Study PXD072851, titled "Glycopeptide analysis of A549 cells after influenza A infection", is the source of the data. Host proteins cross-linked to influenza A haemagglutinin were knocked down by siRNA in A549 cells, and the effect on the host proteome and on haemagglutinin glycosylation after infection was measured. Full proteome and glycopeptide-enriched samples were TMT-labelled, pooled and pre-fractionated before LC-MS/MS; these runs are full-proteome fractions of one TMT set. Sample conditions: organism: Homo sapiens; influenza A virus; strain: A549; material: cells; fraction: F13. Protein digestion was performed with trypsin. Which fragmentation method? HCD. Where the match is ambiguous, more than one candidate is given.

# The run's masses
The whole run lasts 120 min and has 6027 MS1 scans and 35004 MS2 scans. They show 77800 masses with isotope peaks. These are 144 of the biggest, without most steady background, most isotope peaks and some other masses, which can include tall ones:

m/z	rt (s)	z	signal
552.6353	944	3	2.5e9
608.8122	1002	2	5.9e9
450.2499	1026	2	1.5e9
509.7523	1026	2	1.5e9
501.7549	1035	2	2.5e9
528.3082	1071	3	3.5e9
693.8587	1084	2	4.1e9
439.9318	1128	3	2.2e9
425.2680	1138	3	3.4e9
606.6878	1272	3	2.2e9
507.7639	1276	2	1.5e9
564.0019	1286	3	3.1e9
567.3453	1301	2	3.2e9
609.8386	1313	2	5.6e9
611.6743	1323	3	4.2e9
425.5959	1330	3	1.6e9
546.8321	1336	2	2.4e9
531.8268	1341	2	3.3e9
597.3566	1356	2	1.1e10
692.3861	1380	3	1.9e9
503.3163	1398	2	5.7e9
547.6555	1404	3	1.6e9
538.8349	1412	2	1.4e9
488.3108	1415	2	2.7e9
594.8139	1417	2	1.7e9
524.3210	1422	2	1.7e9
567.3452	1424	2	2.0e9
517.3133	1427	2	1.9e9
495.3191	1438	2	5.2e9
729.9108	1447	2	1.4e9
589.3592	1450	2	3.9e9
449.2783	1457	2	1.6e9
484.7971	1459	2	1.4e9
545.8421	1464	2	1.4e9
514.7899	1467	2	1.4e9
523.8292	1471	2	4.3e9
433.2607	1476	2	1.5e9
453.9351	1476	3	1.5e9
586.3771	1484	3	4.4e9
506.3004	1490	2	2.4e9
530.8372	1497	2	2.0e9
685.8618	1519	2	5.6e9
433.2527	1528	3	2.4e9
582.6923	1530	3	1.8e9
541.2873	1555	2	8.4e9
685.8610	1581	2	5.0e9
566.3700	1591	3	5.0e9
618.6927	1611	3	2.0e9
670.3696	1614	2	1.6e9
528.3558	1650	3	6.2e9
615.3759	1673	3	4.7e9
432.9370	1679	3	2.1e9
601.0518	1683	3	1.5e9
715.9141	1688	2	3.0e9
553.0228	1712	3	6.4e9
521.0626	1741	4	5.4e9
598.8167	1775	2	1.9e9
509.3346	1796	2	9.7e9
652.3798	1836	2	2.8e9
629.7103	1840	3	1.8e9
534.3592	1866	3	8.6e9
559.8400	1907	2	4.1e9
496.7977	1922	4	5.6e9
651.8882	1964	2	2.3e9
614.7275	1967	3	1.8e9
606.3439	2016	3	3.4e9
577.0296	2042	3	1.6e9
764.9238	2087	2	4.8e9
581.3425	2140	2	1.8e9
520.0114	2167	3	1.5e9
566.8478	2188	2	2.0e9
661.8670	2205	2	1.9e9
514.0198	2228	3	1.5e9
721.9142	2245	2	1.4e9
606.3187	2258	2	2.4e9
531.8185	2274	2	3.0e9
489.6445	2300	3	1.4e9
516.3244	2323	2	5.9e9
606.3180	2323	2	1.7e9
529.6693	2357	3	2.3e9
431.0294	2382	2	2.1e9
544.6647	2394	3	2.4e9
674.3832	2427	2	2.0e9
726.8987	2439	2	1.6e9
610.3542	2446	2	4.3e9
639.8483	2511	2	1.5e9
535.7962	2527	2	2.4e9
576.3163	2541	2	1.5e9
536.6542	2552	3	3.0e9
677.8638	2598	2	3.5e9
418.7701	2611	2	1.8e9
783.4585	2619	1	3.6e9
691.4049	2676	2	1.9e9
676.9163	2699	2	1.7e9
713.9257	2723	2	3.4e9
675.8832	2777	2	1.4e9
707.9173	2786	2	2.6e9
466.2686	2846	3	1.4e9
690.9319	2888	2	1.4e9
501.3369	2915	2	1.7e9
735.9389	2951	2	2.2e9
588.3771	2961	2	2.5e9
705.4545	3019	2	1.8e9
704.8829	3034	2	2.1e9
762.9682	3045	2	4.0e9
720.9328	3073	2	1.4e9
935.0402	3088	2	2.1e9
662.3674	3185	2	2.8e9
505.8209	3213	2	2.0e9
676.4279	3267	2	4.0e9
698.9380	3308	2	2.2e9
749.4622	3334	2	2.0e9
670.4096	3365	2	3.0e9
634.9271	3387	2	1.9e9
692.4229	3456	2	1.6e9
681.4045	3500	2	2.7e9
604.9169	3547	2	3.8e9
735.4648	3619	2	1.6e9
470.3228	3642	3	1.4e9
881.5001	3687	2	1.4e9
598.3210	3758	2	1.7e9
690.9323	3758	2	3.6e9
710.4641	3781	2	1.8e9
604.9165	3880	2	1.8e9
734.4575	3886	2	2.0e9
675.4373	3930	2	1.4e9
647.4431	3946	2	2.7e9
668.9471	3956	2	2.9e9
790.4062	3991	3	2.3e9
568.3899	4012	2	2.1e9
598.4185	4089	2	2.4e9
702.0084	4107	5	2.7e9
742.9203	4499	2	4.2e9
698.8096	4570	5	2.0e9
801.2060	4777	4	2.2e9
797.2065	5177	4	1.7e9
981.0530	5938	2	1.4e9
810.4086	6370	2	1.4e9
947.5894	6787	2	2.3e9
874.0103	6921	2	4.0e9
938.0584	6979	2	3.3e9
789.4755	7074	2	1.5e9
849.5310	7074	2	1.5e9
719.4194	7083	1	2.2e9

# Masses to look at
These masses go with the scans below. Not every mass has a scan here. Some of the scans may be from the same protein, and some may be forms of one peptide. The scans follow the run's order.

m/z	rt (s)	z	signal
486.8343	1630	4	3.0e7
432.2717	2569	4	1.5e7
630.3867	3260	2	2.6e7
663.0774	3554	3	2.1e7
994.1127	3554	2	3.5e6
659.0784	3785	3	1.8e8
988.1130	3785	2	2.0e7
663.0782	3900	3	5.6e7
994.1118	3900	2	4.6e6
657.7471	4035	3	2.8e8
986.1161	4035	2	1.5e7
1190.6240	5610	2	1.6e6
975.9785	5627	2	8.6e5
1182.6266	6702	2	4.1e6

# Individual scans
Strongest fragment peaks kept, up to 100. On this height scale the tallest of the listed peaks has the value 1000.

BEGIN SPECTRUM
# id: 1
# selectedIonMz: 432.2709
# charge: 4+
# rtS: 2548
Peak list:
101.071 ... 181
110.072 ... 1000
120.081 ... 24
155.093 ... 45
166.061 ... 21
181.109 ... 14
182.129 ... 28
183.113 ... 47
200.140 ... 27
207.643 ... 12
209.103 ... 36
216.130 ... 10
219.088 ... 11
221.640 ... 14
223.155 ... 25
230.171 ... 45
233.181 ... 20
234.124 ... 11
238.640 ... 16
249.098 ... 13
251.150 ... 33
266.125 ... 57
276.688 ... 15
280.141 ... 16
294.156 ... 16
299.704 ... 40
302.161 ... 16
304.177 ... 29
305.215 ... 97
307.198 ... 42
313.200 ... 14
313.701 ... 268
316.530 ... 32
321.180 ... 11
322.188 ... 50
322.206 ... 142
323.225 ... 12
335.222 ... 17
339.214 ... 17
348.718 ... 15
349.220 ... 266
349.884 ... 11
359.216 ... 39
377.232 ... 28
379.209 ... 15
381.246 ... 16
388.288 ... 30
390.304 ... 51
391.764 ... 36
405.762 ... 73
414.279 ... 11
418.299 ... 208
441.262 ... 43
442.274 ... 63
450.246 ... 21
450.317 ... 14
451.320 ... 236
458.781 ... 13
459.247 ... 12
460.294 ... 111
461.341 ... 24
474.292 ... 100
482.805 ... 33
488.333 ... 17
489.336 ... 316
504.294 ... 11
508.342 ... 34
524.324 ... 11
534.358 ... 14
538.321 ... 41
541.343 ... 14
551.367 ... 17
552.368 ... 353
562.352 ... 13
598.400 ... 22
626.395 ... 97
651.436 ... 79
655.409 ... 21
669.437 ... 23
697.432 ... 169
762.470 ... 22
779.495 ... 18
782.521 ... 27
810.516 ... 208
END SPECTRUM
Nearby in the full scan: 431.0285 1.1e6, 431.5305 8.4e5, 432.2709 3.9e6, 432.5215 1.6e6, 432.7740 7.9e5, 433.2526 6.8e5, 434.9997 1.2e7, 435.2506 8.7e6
Matched peaks: 451.320 y1, 552.368 y2, 276.688 y2^2, 651.436 y3, 779.495 y4, 458.781 y5^2, 418.299 b1, 489.336 b2, 626.395 b3, 313.701 b3^2, 697.432 b4, 349.220 b4^2, 810.516 b5, 405.762 b5^2, 474.292 b6^2, 316.530 b6^3, 538.321 b7^2, 359.216 b7^3, 534.358 y2-H2O, 762.470 y4-NH3, 381.246 y4-H2O^2, 390.304 a1, 461.341 a2, 598.400 a3, 669.437 a4, 782.521 a5, 181.109 AH-CO internal, 209.103 AH internal, 223.155 IH-CO internal, 251.150 IH internal, 266.125 HQ internal, 280.141 AHA internal, 322.188 HAI internal, 379.209 IHQ internal, 450.246 AIHQ internal, 459.247 HAIH internal, 101.071 Imm-Q, 110.072 Imm-H, 305.215 tag ion
Potential peptides:
* [TMTpro]-LAHAIHQVTK[TMTpro], 99%

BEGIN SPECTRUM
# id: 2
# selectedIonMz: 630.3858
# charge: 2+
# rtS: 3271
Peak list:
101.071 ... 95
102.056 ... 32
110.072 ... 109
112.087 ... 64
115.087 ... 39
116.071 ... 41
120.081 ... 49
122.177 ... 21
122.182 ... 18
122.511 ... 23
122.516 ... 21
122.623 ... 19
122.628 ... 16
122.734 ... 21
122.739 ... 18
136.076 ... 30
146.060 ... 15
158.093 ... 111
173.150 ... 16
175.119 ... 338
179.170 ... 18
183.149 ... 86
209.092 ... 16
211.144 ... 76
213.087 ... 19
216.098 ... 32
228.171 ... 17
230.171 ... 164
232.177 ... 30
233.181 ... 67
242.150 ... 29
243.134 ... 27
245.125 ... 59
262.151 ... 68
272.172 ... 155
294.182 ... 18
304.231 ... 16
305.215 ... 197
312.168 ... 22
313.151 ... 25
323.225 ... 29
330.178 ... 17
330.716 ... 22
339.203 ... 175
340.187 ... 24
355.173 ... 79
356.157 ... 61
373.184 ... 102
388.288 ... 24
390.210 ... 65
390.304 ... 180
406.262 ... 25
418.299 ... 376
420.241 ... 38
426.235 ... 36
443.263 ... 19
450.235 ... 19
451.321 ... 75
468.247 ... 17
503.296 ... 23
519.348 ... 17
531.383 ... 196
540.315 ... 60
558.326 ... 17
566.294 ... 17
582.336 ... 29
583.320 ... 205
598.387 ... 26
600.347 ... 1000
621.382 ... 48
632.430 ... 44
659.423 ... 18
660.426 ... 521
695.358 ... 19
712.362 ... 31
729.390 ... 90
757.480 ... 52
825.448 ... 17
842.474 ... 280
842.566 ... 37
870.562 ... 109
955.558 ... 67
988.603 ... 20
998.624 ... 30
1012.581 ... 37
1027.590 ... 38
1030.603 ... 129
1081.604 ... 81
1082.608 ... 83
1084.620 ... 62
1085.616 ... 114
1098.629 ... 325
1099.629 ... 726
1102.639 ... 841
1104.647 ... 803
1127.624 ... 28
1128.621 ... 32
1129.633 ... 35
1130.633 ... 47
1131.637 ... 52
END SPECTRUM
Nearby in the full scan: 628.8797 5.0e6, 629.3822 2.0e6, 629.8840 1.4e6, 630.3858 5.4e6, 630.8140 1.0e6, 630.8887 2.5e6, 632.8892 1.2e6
Matched peaks: 175.119 y1, 262.151 y2, 390.210 y3, 503.296 y4, 600.347 y5, 729.390 y6, 842.474 y7, 418.299 b1, 531.383 b2, 660.426 b3, 757.480 b4, 870.562 b5, 998.624 b6, 158.093 y1-NH3, 245.125 y2-NH3, 373.184 y3-NH3, 582.336 y5-H2O, 583.320 y5-NH3, 712.362 y6-NH3, 825.448 y7-NH3, 390.304 a1, 632.430 a3, 842.566 a5, 621.382 prec-H2O^2, 339.203 PIQ internal, 340.187 IEP internal, 426.235 PIQS internal, 468.247 EPIQ internal, 101.071 Imm-Q, 102.056 Imm-E, 112.087 Imm-R-NH3, 305.215 tag ion
Potential peptides:
* [TMTpro]-IIEPIQSR, 99%

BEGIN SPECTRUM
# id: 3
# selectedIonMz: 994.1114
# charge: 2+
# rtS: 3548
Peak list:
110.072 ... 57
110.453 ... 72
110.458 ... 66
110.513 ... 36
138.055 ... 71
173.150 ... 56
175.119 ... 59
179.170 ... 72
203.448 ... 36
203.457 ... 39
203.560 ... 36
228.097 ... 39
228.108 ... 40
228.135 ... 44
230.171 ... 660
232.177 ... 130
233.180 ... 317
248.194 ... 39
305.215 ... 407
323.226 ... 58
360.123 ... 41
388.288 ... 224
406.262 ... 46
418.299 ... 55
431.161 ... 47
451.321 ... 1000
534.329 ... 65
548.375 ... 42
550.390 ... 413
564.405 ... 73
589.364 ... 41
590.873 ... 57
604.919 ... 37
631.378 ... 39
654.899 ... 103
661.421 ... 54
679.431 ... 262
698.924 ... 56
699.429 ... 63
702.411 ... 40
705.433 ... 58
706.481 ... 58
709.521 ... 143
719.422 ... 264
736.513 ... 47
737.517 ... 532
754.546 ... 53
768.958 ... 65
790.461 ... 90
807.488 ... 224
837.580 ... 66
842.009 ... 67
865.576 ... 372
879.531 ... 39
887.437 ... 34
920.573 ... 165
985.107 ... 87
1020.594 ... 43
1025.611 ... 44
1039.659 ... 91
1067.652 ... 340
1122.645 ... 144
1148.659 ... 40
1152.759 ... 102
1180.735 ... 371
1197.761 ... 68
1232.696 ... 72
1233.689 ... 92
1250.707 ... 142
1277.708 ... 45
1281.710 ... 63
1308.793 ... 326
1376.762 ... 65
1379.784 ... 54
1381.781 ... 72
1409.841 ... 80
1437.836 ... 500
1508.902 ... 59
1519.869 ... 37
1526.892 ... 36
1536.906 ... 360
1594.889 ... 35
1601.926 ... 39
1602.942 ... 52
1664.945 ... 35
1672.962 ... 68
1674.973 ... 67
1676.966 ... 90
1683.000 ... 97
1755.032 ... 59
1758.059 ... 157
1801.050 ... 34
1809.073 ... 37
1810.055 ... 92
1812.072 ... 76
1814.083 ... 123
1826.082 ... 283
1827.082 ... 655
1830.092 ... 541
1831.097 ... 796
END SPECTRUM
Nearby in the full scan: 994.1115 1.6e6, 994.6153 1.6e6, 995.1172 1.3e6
Matched peaks: 451.321 y1, 550.390 y2, 679.431 y3, 807.488 y4, 920.573 y5, 1122.645 y6, 1250.707 y7, 737.517 b1, 865.576 b2, 1067.652 b3, 1180.735 b4, 590.873 b4^2, 1308.793 b5, 654.899 b5^2, 1437.836 b6, 719.422 b6^2, 1536.906 b7, 768.958 b7^2, 661.421 y3-H2O, 790.461 y4-NH3, 1232.696 y7-H2O, 1233.689 y7-NH3, 1519.869 b7-NH3, 709.521 a1, 837.580 a2, 1039.659 a3, 1409.841 a6, 1508.902 a7, 985.107 prec-H2O^2, 305.215 tag ion
Potential peptides:
* [TMTpro]-K[TMTpro]QW[Oxidation]LQEVK[TMTpro], 90%

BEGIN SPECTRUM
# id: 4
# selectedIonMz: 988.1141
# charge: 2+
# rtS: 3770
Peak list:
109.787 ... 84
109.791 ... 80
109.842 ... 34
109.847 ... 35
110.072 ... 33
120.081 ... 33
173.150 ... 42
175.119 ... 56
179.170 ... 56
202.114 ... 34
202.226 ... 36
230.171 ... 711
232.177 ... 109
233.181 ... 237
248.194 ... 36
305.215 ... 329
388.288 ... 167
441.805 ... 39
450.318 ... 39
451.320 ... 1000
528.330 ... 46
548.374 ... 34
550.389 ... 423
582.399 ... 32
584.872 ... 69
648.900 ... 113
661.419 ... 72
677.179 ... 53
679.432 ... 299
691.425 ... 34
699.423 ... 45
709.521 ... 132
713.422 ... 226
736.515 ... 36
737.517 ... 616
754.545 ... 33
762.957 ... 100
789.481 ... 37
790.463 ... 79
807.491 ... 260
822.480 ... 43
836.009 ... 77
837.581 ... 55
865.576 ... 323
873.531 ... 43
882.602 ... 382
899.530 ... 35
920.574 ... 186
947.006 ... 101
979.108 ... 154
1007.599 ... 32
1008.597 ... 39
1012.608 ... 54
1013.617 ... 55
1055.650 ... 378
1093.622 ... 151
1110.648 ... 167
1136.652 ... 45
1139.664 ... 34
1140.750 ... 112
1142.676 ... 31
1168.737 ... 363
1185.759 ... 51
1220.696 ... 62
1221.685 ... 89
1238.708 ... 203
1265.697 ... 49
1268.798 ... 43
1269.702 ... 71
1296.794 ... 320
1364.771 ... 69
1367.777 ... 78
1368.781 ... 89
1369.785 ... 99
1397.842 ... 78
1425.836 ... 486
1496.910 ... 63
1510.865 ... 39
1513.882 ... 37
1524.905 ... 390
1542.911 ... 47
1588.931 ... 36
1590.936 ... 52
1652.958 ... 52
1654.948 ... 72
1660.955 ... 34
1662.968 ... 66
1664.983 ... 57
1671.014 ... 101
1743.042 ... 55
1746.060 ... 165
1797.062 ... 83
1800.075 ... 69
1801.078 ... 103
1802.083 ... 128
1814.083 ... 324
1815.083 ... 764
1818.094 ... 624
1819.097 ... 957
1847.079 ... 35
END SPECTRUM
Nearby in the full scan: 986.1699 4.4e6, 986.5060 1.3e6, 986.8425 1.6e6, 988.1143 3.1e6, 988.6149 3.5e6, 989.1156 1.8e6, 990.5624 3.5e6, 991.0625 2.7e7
Against scan 3, the neutral mass is about 11.99 Da lighter. Recurring here: that scan's b1, b2, y1, y2, y3, y4 and y5. Shifted by that mass, divided by the ion's charge: scan 3's b3 to 1055.650, b4 to 1168.737, b4^2 to 584.872, b5 to 1296.794, b5^2 to 648.900.
Matched peaks: 451.320 y1, 550.389 y2, 679.432 y3, 807.491 y4, 920.574 y5, 1110.648 y6, 1238.708 y7, 737.517 b1, 865.576 b2, 1055.650 b3, 1168.737 b4, 584.872 b4^2, 1296.794 b5, 648.900 b5^2, 1425.836 b6, 713.422 b6^2, 1524.905 b7, 762.957 b7^2, 661.419 y3-H2O, 789.481 y4-H2O, 790.463 y4-NH3, 1093.622 y6-NH3, 1220.696 y7-H2O, 1221.685 y7-NH3, 709.521 a1, 837.581 a2, 1268.798 a5, 1397.842 a6, 1496.910 a7, 979.108 prec-H2O^2, 305.215 tag ion
Potential peptides:
* [TMTpro]-K[TMTpro]QW[Trp->Kynurenin]LQEVK[TMTpro], 90%

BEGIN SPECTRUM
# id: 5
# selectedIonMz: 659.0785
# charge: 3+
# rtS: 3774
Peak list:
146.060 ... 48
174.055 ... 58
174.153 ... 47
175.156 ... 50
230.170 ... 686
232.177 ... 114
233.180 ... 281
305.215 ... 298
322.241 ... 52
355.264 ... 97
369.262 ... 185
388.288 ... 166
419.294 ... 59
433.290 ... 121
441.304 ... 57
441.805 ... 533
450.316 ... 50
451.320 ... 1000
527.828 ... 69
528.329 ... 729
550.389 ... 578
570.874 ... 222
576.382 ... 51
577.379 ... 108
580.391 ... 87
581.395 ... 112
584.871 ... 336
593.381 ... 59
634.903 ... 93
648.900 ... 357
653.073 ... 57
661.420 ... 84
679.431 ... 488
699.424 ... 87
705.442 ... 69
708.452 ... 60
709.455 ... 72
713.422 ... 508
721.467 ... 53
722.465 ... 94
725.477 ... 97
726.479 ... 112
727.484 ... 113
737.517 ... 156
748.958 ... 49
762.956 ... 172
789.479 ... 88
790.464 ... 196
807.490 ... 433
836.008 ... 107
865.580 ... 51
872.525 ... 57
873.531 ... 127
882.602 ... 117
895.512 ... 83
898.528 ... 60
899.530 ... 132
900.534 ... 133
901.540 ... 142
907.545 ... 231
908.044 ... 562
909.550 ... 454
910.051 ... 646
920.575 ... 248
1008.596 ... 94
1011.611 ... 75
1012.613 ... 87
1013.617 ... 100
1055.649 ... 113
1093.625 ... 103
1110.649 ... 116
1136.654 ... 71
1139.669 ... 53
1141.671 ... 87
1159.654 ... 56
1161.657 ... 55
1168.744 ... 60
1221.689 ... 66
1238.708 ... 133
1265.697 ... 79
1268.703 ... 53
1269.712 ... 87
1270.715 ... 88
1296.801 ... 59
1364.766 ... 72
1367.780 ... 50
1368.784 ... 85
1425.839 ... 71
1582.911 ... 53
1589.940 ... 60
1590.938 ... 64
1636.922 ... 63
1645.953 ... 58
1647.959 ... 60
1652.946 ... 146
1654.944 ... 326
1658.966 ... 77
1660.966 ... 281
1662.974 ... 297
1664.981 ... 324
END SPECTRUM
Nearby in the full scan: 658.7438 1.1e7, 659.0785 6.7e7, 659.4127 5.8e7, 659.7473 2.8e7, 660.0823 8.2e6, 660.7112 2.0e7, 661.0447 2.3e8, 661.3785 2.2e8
The same neutral mass as scan 4, in a different charge state and at about the same time. Shared peaks include scan 4's b7^2, y1, y2, y3, y4, y5, y6 and y7.
Matched peaks: 451.320 y1, 550.389 y2, 679.431 y3, 807.490 y4, 920.575 y5, 1110.649 y6, 1238.708 y7, 737.517 b1, 369.262 b1^2, 865.580 b2, 433.290 b2^2, 1055.649 b3, 528.329 b3^2, 1168.744 b4, 584.871 b4^2, 1296.801 b5, 648.900 b5^2, 1425.839 b6, 713.422 b6^2, 762.956 b7^2, 661.420 y3-H2O, 789.479 y4-H2O, 790.464 y4-NH3, 1093.625 y6-NH3, 1221.689 y7-NH3, 653.073 prec-H2O^3, 305.215 tag ion
Potential peptides:
* [TMTpro]-K[TMTpro]QW[Trp->Kynurenin]LQEVK[TMTpro], 90%

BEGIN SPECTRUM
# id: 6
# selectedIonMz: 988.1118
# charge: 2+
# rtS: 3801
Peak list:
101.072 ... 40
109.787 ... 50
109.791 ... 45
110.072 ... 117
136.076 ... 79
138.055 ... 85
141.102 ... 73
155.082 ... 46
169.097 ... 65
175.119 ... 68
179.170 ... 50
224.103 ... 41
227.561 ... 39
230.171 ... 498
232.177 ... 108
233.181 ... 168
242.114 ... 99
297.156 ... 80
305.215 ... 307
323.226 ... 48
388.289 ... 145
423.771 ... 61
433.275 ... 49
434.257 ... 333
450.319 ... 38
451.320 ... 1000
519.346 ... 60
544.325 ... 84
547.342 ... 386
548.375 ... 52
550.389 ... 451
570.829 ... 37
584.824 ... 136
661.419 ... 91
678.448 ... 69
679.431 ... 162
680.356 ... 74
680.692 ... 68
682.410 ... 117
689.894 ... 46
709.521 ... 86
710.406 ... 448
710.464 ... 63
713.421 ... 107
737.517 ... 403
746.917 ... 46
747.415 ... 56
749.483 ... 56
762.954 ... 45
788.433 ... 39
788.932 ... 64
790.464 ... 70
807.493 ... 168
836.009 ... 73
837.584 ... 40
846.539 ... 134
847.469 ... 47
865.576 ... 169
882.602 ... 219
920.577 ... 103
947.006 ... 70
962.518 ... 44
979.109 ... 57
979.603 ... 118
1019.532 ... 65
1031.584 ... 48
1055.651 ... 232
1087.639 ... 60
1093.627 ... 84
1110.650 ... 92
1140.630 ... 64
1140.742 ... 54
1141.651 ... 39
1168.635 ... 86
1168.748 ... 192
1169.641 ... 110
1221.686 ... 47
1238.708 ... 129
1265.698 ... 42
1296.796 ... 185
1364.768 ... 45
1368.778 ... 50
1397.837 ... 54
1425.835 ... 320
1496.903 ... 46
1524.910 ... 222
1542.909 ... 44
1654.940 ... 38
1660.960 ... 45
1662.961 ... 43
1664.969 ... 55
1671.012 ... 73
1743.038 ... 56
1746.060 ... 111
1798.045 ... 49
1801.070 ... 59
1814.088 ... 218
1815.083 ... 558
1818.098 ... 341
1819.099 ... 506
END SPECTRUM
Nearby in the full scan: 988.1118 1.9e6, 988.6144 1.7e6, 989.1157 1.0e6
The same precursor as scan 4. Recurring here: scan 4's b7^2, y1, y2, y3, y4, y5, y6 and y7.
Matched peaks: 451.320 y1, 550.389 y2, 679.431 y3, 807.493 y4, 920.577 y5, 1110.650 y6, 1238.708 y7, 737.517 b1, 865.576 b2, 1055.651 b3, 1296.796 b5, 1425.835 b6, 713.421 b6^2, 1524.910 b7, 762.954 b7^2, 661.419 y3-H2O, 790.464 y4-NH3, 1093.627 y6-NH3, 1221.686 y7-NH3, 709.521 a1, 837.584 a2, 1397.837 a6, 1496.903 a7, 979.109 prec-H2O^2, 979.603 prec-NH3^2, 101.072 Imm-Q, 305.215 tag ion
Potential peptides:
* [TMTpro]-K[TMTpro]QW[Trp->Kynurenin]LQEVK[TMTpro], 90%

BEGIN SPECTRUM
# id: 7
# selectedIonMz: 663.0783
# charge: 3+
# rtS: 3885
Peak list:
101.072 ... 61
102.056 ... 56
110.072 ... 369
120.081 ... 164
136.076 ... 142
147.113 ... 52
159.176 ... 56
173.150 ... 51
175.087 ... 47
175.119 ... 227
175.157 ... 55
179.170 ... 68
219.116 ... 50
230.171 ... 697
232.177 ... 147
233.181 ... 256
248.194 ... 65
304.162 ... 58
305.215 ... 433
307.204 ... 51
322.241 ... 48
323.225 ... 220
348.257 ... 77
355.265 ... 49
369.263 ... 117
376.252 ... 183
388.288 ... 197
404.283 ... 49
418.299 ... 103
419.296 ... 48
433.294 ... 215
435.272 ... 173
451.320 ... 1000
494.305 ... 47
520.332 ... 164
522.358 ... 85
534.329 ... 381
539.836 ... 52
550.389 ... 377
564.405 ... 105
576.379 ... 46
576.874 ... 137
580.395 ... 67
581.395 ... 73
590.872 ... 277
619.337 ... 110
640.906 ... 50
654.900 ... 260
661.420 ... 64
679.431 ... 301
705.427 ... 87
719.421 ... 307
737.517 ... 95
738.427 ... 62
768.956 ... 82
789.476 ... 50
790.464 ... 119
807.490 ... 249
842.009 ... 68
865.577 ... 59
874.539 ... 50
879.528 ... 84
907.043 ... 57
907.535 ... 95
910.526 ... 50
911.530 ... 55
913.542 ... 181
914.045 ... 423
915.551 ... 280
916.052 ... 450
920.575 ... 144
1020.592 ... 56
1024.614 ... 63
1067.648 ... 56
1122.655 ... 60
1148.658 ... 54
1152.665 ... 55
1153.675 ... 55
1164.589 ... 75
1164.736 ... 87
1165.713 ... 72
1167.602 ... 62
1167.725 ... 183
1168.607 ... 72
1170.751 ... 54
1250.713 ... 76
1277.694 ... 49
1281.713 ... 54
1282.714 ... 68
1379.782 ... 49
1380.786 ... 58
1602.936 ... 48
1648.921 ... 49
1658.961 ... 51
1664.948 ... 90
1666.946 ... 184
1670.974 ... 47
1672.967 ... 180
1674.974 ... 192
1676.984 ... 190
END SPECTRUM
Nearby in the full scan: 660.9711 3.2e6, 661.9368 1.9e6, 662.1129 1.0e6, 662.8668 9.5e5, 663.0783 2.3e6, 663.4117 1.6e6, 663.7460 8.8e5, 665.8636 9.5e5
Same neutral mass as scan 3, in a different charge state, but 6 min later. Shared peaks include scan 3's b7^2, y1, y2, y3, y4, y5, y6 and y7.
Matched peaks: 451.320 y1, 550.389 y2, 679.431 y3, 807.490 y4, 920.575 y5, 1122.655 y6, 1250.713 y7, 737.517 b1, 369.263 b1^2, 865.577 b2, 433.294 b2^2, 1067.648 b3, 534.329 b3^2, 590.872 b4^2, 654.900 b5^2, 719.421 b6^2, 768.956 b7^2, 661.420 y3-H2O, 789.476 y4-H2O, 790.464 y4-NH3, 101.072 Imm-Q, 102.056 Imm-E, 305.215 tag ion
Potential peptides:
* [TMTpro]-K[TMTpro]QW[Oxidation]LQEVK[TMTpro], 90%

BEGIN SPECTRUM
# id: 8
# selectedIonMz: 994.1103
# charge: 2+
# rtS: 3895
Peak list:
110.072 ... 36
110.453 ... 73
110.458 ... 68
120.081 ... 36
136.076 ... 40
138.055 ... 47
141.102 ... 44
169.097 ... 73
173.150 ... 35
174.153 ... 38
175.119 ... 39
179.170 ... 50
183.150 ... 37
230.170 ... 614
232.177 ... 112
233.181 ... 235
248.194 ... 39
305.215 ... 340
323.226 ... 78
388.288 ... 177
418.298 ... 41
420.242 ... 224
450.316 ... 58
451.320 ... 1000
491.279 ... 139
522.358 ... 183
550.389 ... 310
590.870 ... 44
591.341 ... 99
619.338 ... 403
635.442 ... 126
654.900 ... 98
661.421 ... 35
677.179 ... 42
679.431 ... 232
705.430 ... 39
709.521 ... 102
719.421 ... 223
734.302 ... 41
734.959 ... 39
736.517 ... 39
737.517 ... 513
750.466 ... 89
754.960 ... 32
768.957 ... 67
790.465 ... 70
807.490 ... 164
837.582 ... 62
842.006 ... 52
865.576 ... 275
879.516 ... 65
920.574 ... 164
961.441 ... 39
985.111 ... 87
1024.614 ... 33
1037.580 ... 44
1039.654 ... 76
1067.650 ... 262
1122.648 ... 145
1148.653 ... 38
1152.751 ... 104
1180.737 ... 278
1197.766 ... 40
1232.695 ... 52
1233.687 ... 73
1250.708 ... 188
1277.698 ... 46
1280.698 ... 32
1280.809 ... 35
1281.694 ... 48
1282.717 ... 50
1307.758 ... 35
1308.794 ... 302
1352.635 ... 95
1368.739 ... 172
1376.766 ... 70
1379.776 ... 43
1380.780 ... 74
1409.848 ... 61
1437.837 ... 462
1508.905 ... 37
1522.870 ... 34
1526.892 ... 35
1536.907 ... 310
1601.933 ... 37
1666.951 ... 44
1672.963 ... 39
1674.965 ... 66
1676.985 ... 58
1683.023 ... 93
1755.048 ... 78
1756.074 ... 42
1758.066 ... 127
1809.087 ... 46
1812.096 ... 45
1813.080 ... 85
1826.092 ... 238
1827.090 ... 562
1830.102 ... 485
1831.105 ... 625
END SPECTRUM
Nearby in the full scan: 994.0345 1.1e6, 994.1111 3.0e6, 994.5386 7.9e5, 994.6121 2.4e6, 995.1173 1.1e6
The same precursor as scan 3, but 6 min later. Shared peaks include scan 3's b7^2, y1, y2, y3, y4, y5, y6 and y7.
Matched peaks: 451.320 y1, 550.389 y2, 679.431 y3, 807.490 y4, 920.574 y5, 1122.648 y6, 1250.708 y7, 737.517 b1, 865.576 b2, 1067.650 b3, 1180.737 b4, 590.870 b4^2, 1308.794 b5, 654.900 b5^2, 1437.837 b6, 719.421 b6^2, 1536.907 b7, 768.957 b7^2, 661.421 y3-H2O, 790.465 y4-NH3, 1232.695 y7-H2O, 1233.687 y7-NH3, 709.521 a1, 837.582 a2, 1039.654 a3, 1409.848 a6, 1508.905 a7, 985.111 prec-H2O^2, 305.215 tag ion
Potential peptides:
* [TMTpro]-K[TMTpro]QW[Oxidation]LQEVK[TMTpro], 90%

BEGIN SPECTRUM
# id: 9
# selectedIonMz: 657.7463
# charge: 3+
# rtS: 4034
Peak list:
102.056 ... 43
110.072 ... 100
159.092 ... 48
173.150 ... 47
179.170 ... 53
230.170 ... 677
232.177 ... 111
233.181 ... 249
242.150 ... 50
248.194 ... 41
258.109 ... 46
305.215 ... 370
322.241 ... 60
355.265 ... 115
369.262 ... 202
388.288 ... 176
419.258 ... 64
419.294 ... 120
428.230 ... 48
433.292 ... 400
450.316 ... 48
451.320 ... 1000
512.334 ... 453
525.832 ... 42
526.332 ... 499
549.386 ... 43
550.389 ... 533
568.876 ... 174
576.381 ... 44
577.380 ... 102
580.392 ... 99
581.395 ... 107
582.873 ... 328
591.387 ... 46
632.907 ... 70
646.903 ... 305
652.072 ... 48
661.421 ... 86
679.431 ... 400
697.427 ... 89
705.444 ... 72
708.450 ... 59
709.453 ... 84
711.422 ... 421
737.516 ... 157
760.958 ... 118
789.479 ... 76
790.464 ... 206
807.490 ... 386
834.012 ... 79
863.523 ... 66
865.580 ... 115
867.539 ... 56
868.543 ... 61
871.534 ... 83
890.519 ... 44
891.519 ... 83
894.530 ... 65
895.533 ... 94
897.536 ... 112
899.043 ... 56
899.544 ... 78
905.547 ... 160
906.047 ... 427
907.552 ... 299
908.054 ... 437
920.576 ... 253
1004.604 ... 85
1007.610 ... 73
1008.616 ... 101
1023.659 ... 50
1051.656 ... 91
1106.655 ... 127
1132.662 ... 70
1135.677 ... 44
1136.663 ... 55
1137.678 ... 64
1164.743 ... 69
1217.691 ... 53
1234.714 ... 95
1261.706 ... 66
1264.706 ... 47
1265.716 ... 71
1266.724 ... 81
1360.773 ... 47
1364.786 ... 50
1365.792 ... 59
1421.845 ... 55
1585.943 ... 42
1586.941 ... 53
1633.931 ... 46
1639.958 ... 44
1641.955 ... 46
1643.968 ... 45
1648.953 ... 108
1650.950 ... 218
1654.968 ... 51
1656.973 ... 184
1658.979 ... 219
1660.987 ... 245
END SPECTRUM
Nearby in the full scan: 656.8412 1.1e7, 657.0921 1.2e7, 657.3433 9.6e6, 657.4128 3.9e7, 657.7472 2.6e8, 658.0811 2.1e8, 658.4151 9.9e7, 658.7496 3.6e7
Compared with scan 6, the neutral mass is about 3.99 Da lighter. The peaks in common include that scan's b1, b2, y1, y2, y3, y4 and y5. Shifted by that mass, divided by the ion's charge: that scan's b3 to 1051.656, b6 to 1421.845, b6^2 to 711.422, b7^2 to 760.958, y6 to 1106.655.
Matched peaks: 451.320 y1, 550.389 y2, 679.431 y3, 807.490 y4, 920.576 y5, 1106.655 y6, 1234.714 y7, 737.516 b1, 369.262 b1^2, 865.580 b2, 433.292 b2^2, 1051.656 b3, 526.332 b3^2, 1164.743 b4, 582.873 b4^2, 646.903 b5^2, 1421.845 b6, 711.422 b6^2, 760.958 b7^2, 661.421 y3-H2O, 789.479 y4-H2O, 790.464 y4-NH3, 1217.691 y7-NH3, 1023.659 a3, 652.072 prec-NH3^3, 242.150 LQ internal, 258.109 QE internal, 428.230 QWL internal, 102.056 Imm-E, 159.092 Imm-W, 305.215 tag ion
Potential peptides:
* [TMTpro]-K[TMTpro]QWLQEVK[TMTpro], 99%

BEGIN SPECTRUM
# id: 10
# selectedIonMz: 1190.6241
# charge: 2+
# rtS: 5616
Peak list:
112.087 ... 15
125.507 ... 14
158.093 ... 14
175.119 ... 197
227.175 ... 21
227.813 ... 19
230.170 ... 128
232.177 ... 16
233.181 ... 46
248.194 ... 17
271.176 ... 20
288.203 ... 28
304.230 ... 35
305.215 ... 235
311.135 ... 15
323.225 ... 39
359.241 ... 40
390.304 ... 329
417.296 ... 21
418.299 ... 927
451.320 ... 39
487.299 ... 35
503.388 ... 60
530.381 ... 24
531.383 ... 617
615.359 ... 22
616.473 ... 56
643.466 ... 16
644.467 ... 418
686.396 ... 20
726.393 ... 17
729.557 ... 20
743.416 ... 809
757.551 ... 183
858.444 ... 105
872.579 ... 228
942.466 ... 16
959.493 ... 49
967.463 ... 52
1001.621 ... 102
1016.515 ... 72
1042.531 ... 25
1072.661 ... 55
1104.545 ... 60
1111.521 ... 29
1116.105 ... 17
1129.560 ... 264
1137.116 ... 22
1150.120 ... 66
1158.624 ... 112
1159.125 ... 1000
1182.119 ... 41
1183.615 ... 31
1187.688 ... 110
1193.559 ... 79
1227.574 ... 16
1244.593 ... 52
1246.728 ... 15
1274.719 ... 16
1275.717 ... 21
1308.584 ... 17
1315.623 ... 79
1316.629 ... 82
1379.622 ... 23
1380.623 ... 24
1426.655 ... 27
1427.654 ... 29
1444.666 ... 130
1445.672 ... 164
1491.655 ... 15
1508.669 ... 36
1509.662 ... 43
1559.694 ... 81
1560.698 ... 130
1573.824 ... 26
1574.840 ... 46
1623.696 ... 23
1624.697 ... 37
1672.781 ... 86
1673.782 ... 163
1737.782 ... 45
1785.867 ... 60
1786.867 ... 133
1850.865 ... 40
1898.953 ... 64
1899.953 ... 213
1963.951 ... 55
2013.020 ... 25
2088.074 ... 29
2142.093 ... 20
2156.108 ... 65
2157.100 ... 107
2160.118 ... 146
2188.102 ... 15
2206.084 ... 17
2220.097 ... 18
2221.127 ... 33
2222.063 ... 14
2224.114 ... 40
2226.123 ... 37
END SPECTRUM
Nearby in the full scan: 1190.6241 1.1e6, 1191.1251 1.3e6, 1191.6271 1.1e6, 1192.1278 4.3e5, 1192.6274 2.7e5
Matched peaks: 175.119 y1, 288.203 y2, 359.241 y3, 487.299 y4, 615.359 y5, 686.396 y6, 743.416 y7, 858.444 y8, 959.493 y9, 1193.559 y11, 1308.584 y12, 1379.622 y13, 1508.669 y14, 1623.696 y15, 418.299 b1, 531.383 b2, 644.467 b3, 757.551 b4, 872.579 b5, 1001.621 b6, 1072.661 b7, 1187.688 b8, 1274.719 b9, 158.093 y1-NH3, 271.176 y2-NH3, 726.393 y7-NH3, 942.466 y9-NH3, 1042.531 y10-CH4SO, 1129.560 y11-CH4SO, 1244.593 y12-CH4SO, 1315.623 y13-CH4SO, 1444.666 y14-CH4SO, 1559.694 y15-CH4SO, 1672.781 y16-CH4SO, 1785.867 y17-CH4SO, 1898.953 y18-CH4SO, 1573.824 b12-CH4SO, 2188.102 b18-H2O, 390.304 a1, 503.388 a2, 616.473 a3, 729.557 a4, 1246.728 a9, 1158.624 prec-CH4SO^2, 1182.119 prec-NH3^2, 227.175 II internal, 112.087 Imm-R-NH3, 305.215 tag ion, 1275.717 b9 13C, 1316.629 y13-CH4SO 13C, 1380.623 y13 13C, 1445.672 y14-CH4SO 13C, 1509.662 y14 13C, 1560.698 y15-CH4SO 13C, 1574.840 b12-CH4SO 13C, 1624.697 y15 13C, 1673.782 y16-CH4SO 13C
Potential peptides:
* [TMTpro]-IIILDEADSM[Oxidation]TDGAQQALR, 99%

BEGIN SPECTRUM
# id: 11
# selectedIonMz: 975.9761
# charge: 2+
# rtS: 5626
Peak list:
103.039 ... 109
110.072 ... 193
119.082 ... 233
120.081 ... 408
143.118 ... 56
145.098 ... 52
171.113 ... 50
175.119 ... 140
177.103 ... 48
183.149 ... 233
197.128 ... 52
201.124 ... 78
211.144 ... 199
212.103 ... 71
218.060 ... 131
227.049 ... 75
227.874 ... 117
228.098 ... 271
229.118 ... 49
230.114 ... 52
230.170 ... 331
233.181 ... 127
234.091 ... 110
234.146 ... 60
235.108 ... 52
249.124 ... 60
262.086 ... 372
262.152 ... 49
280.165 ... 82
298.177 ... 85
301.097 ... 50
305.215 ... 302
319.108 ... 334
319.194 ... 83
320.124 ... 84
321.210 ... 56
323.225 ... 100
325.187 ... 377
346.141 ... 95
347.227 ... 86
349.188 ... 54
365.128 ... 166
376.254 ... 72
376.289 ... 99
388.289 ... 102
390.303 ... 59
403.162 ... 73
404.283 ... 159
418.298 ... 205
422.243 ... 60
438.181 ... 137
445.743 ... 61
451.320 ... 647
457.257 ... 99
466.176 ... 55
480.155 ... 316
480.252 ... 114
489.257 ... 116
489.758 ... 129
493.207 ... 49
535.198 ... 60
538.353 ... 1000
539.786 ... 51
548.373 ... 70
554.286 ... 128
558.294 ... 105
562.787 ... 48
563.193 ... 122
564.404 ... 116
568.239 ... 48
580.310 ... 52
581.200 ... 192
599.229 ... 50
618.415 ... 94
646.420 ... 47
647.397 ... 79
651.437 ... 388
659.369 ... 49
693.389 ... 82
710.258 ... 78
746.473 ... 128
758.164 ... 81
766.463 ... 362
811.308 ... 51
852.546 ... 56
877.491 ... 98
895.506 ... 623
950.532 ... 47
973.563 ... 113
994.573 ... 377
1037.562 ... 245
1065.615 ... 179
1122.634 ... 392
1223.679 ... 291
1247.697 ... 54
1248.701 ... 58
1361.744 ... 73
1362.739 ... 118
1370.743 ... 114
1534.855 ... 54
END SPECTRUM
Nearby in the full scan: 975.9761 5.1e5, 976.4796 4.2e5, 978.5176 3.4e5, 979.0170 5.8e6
Matched peaks: 451.320 y1, 538.353 y2, 651.437 y3, 766.463 y4, 895.506 y5, 994.573 y6, 1065.615 y7, 1122.634 y8, 1223.679 y9, 1370.743 y10, 262.086 b2, 319.108 b3, 466.176 b4, 581.200 b5, 877.491 y5-H2O, 301.097 b3-H2O, 563.193 b5-H2O, 710.258 b6-H2O, 811.308 b7-H2O, 234.091 a2, 438.181 a4, 143.118 AV-CO internal, 171.113 AV internal, 201.124 IS internal, 212.103 TGA-H2O internal, 218.060 C[Carbamidomethyl]G internal, 229.118 VE internal, 230.114 TGA internal, 249.124 FT internal, 320.124 GFD internal, 365.128 C[Carbamidomethyl]GF internal, 480.155 C[Carbamidomethyl]GFD internal, 120.081 Imm-F, 305.215 tag ion
Potential peptides:
* TC[Carbamidomethyl]GFDFTGAVEDISK[TMTpro], 99%

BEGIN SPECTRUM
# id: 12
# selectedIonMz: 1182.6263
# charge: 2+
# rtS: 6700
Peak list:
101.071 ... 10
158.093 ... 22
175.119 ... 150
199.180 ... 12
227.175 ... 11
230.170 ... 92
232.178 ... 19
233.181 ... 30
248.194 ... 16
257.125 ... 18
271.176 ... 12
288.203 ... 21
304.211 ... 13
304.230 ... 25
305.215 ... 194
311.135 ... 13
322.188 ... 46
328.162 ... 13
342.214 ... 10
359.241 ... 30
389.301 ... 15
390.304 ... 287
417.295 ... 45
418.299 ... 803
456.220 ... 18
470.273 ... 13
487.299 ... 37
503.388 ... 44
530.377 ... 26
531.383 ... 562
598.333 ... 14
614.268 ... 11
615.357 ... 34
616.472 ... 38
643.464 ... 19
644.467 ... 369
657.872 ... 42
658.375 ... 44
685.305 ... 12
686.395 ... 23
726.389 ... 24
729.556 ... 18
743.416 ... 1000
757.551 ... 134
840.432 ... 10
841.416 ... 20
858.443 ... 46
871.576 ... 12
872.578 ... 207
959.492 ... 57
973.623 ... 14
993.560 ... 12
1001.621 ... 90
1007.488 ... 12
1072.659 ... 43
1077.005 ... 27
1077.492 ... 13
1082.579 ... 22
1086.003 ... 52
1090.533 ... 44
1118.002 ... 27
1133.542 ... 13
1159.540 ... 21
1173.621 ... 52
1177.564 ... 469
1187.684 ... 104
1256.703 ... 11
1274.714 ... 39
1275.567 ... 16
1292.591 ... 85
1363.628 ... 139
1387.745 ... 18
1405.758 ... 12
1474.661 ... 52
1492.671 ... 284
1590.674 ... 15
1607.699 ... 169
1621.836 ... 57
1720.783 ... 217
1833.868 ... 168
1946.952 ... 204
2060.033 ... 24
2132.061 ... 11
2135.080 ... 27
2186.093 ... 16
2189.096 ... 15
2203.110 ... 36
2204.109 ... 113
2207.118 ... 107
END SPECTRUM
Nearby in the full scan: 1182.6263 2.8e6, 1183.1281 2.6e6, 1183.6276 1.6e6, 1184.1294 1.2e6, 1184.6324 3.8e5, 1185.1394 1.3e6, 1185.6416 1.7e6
Relative to scan 10, the neutral mass is about 16.00 Da lighter. The peaks in common include scan 10's y2, y3, y4, y5, y6, y7, y8 and y9. Moved by the same mass: that scan's y11 to 1177.564, y12 to 1292.591, y13 to 1363.628, y14 to 1492.671, y15 to 1607.699.
Matched peaks: 175.119 y1, 288.203 y2, 359.241 y3, 487.299 y4, 615.357 y5, 686.395 y6, 743.416 y7, 858.443 y8, 959.492 y9, 1090.533 y10, 1177.564 y11, 1292.591 y12, 1363.628 y13, 1492.671 y14, 1607.699 y15, 1720.783 y16, 1833.868 y17, 1946.952 y18, 418.299 b1, 531.383 b2, 644.467 b3, 757.551 b4, 872.578 b5, 1001.621 b6, 1072.659 b7, 1187.684 b8, 1274.714 b9, 1405.758 b10, 1621.836 b12, 158.093 y1-NH3, 271.176 y2-NH3, 342.214 y3-NH3, 470.273 y4-NH3, 598.333 y5-NH3, 726.389 y7-NH3, 840.432 y8-H2O, 841.416 y8-NH3, 1275.567 y12-NH3, 1474.661 y14-H2O, 1590.674 y15-NH3, 1256.703 b9-H2O, 1387.745 b10-H2O, 2060.033 b17-NH3, 390.304 a1, 503.388 a2, 616.472 a3, 729.556 a4, 973.623 a6, 1173.621 prec-H2O^2, 199.180 II-CO internal, 227.175 II internal, 257.125 QQ internal, 328.162 AQQ internal, 101.071 Imm-Q, 305.215 tag ion
Potential peptides:
* [TMTpro]-IIILDEADSMTDGAQQALR, 99%

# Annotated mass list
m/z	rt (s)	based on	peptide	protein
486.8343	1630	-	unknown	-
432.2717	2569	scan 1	[TMTpro]-LAHAIHQVTK[TMTpro]	GOT2
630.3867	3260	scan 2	[TMTpro]-IIEPIQSR	RFC2
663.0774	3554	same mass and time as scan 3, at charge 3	[TMTpro]-K[TMTpro]QW[Oxidation]LQEVK[TMTpro]	GOT2
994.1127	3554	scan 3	[TMTpro]-K[TMTpro]QW[Oxidation]LQEVK[TMTpro]	GOT2
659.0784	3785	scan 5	[TMTpro]-K[TMTpro]QW[Trp->Kynurenin]LQEVK[TMTpro]	GOT2
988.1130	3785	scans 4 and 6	[TMTpro]-K[TMTpro]QW[Trp->Kynurenin]LQEVK[TMTpro]	GOT2
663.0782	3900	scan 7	[TMTpro]-K[TMTpro]QW[Oxidation]LQEVK[TMTpro]	GOT2
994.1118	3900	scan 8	[TMTpro]-K[TMTpro]QW[Oxidation]LQEVK[TMTpro]	GOT2
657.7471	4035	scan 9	[TMTpro]-K[TMTpro]QWLQEVK[TMTpro]	GOT2
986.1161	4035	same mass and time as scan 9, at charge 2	[TMTpro]-K[TMTpro]QWLQEVK[TMTpro]	GOT2
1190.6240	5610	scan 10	[TMTpro]-IIILDEADSM[Oxidation]TDGAQQALR	RFC2
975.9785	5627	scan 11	TC[Carbamidomethyl]GFDFTGAVEDISK[TMTpro]	GOT2
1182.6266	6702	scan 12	[TMTpro]-IIILDEADSMTDGAQQALR	RFC2

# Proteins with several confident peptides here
- Scans 1, 3, 4, 5, 6, 7, 8, 9 and 11: 3 peptides of Aspartate aminotransferase, mitochondrial (GOT2, P00505). These scans cover residues 186-200, 338-345 and 421-430 of its 430 residues.
- Scans 2, 10 and 12: 2 peptides of Replication factor C subunit 2 (RFC2, P35250). These scans cover residues 137-155 and 177-184 of its 354 residues.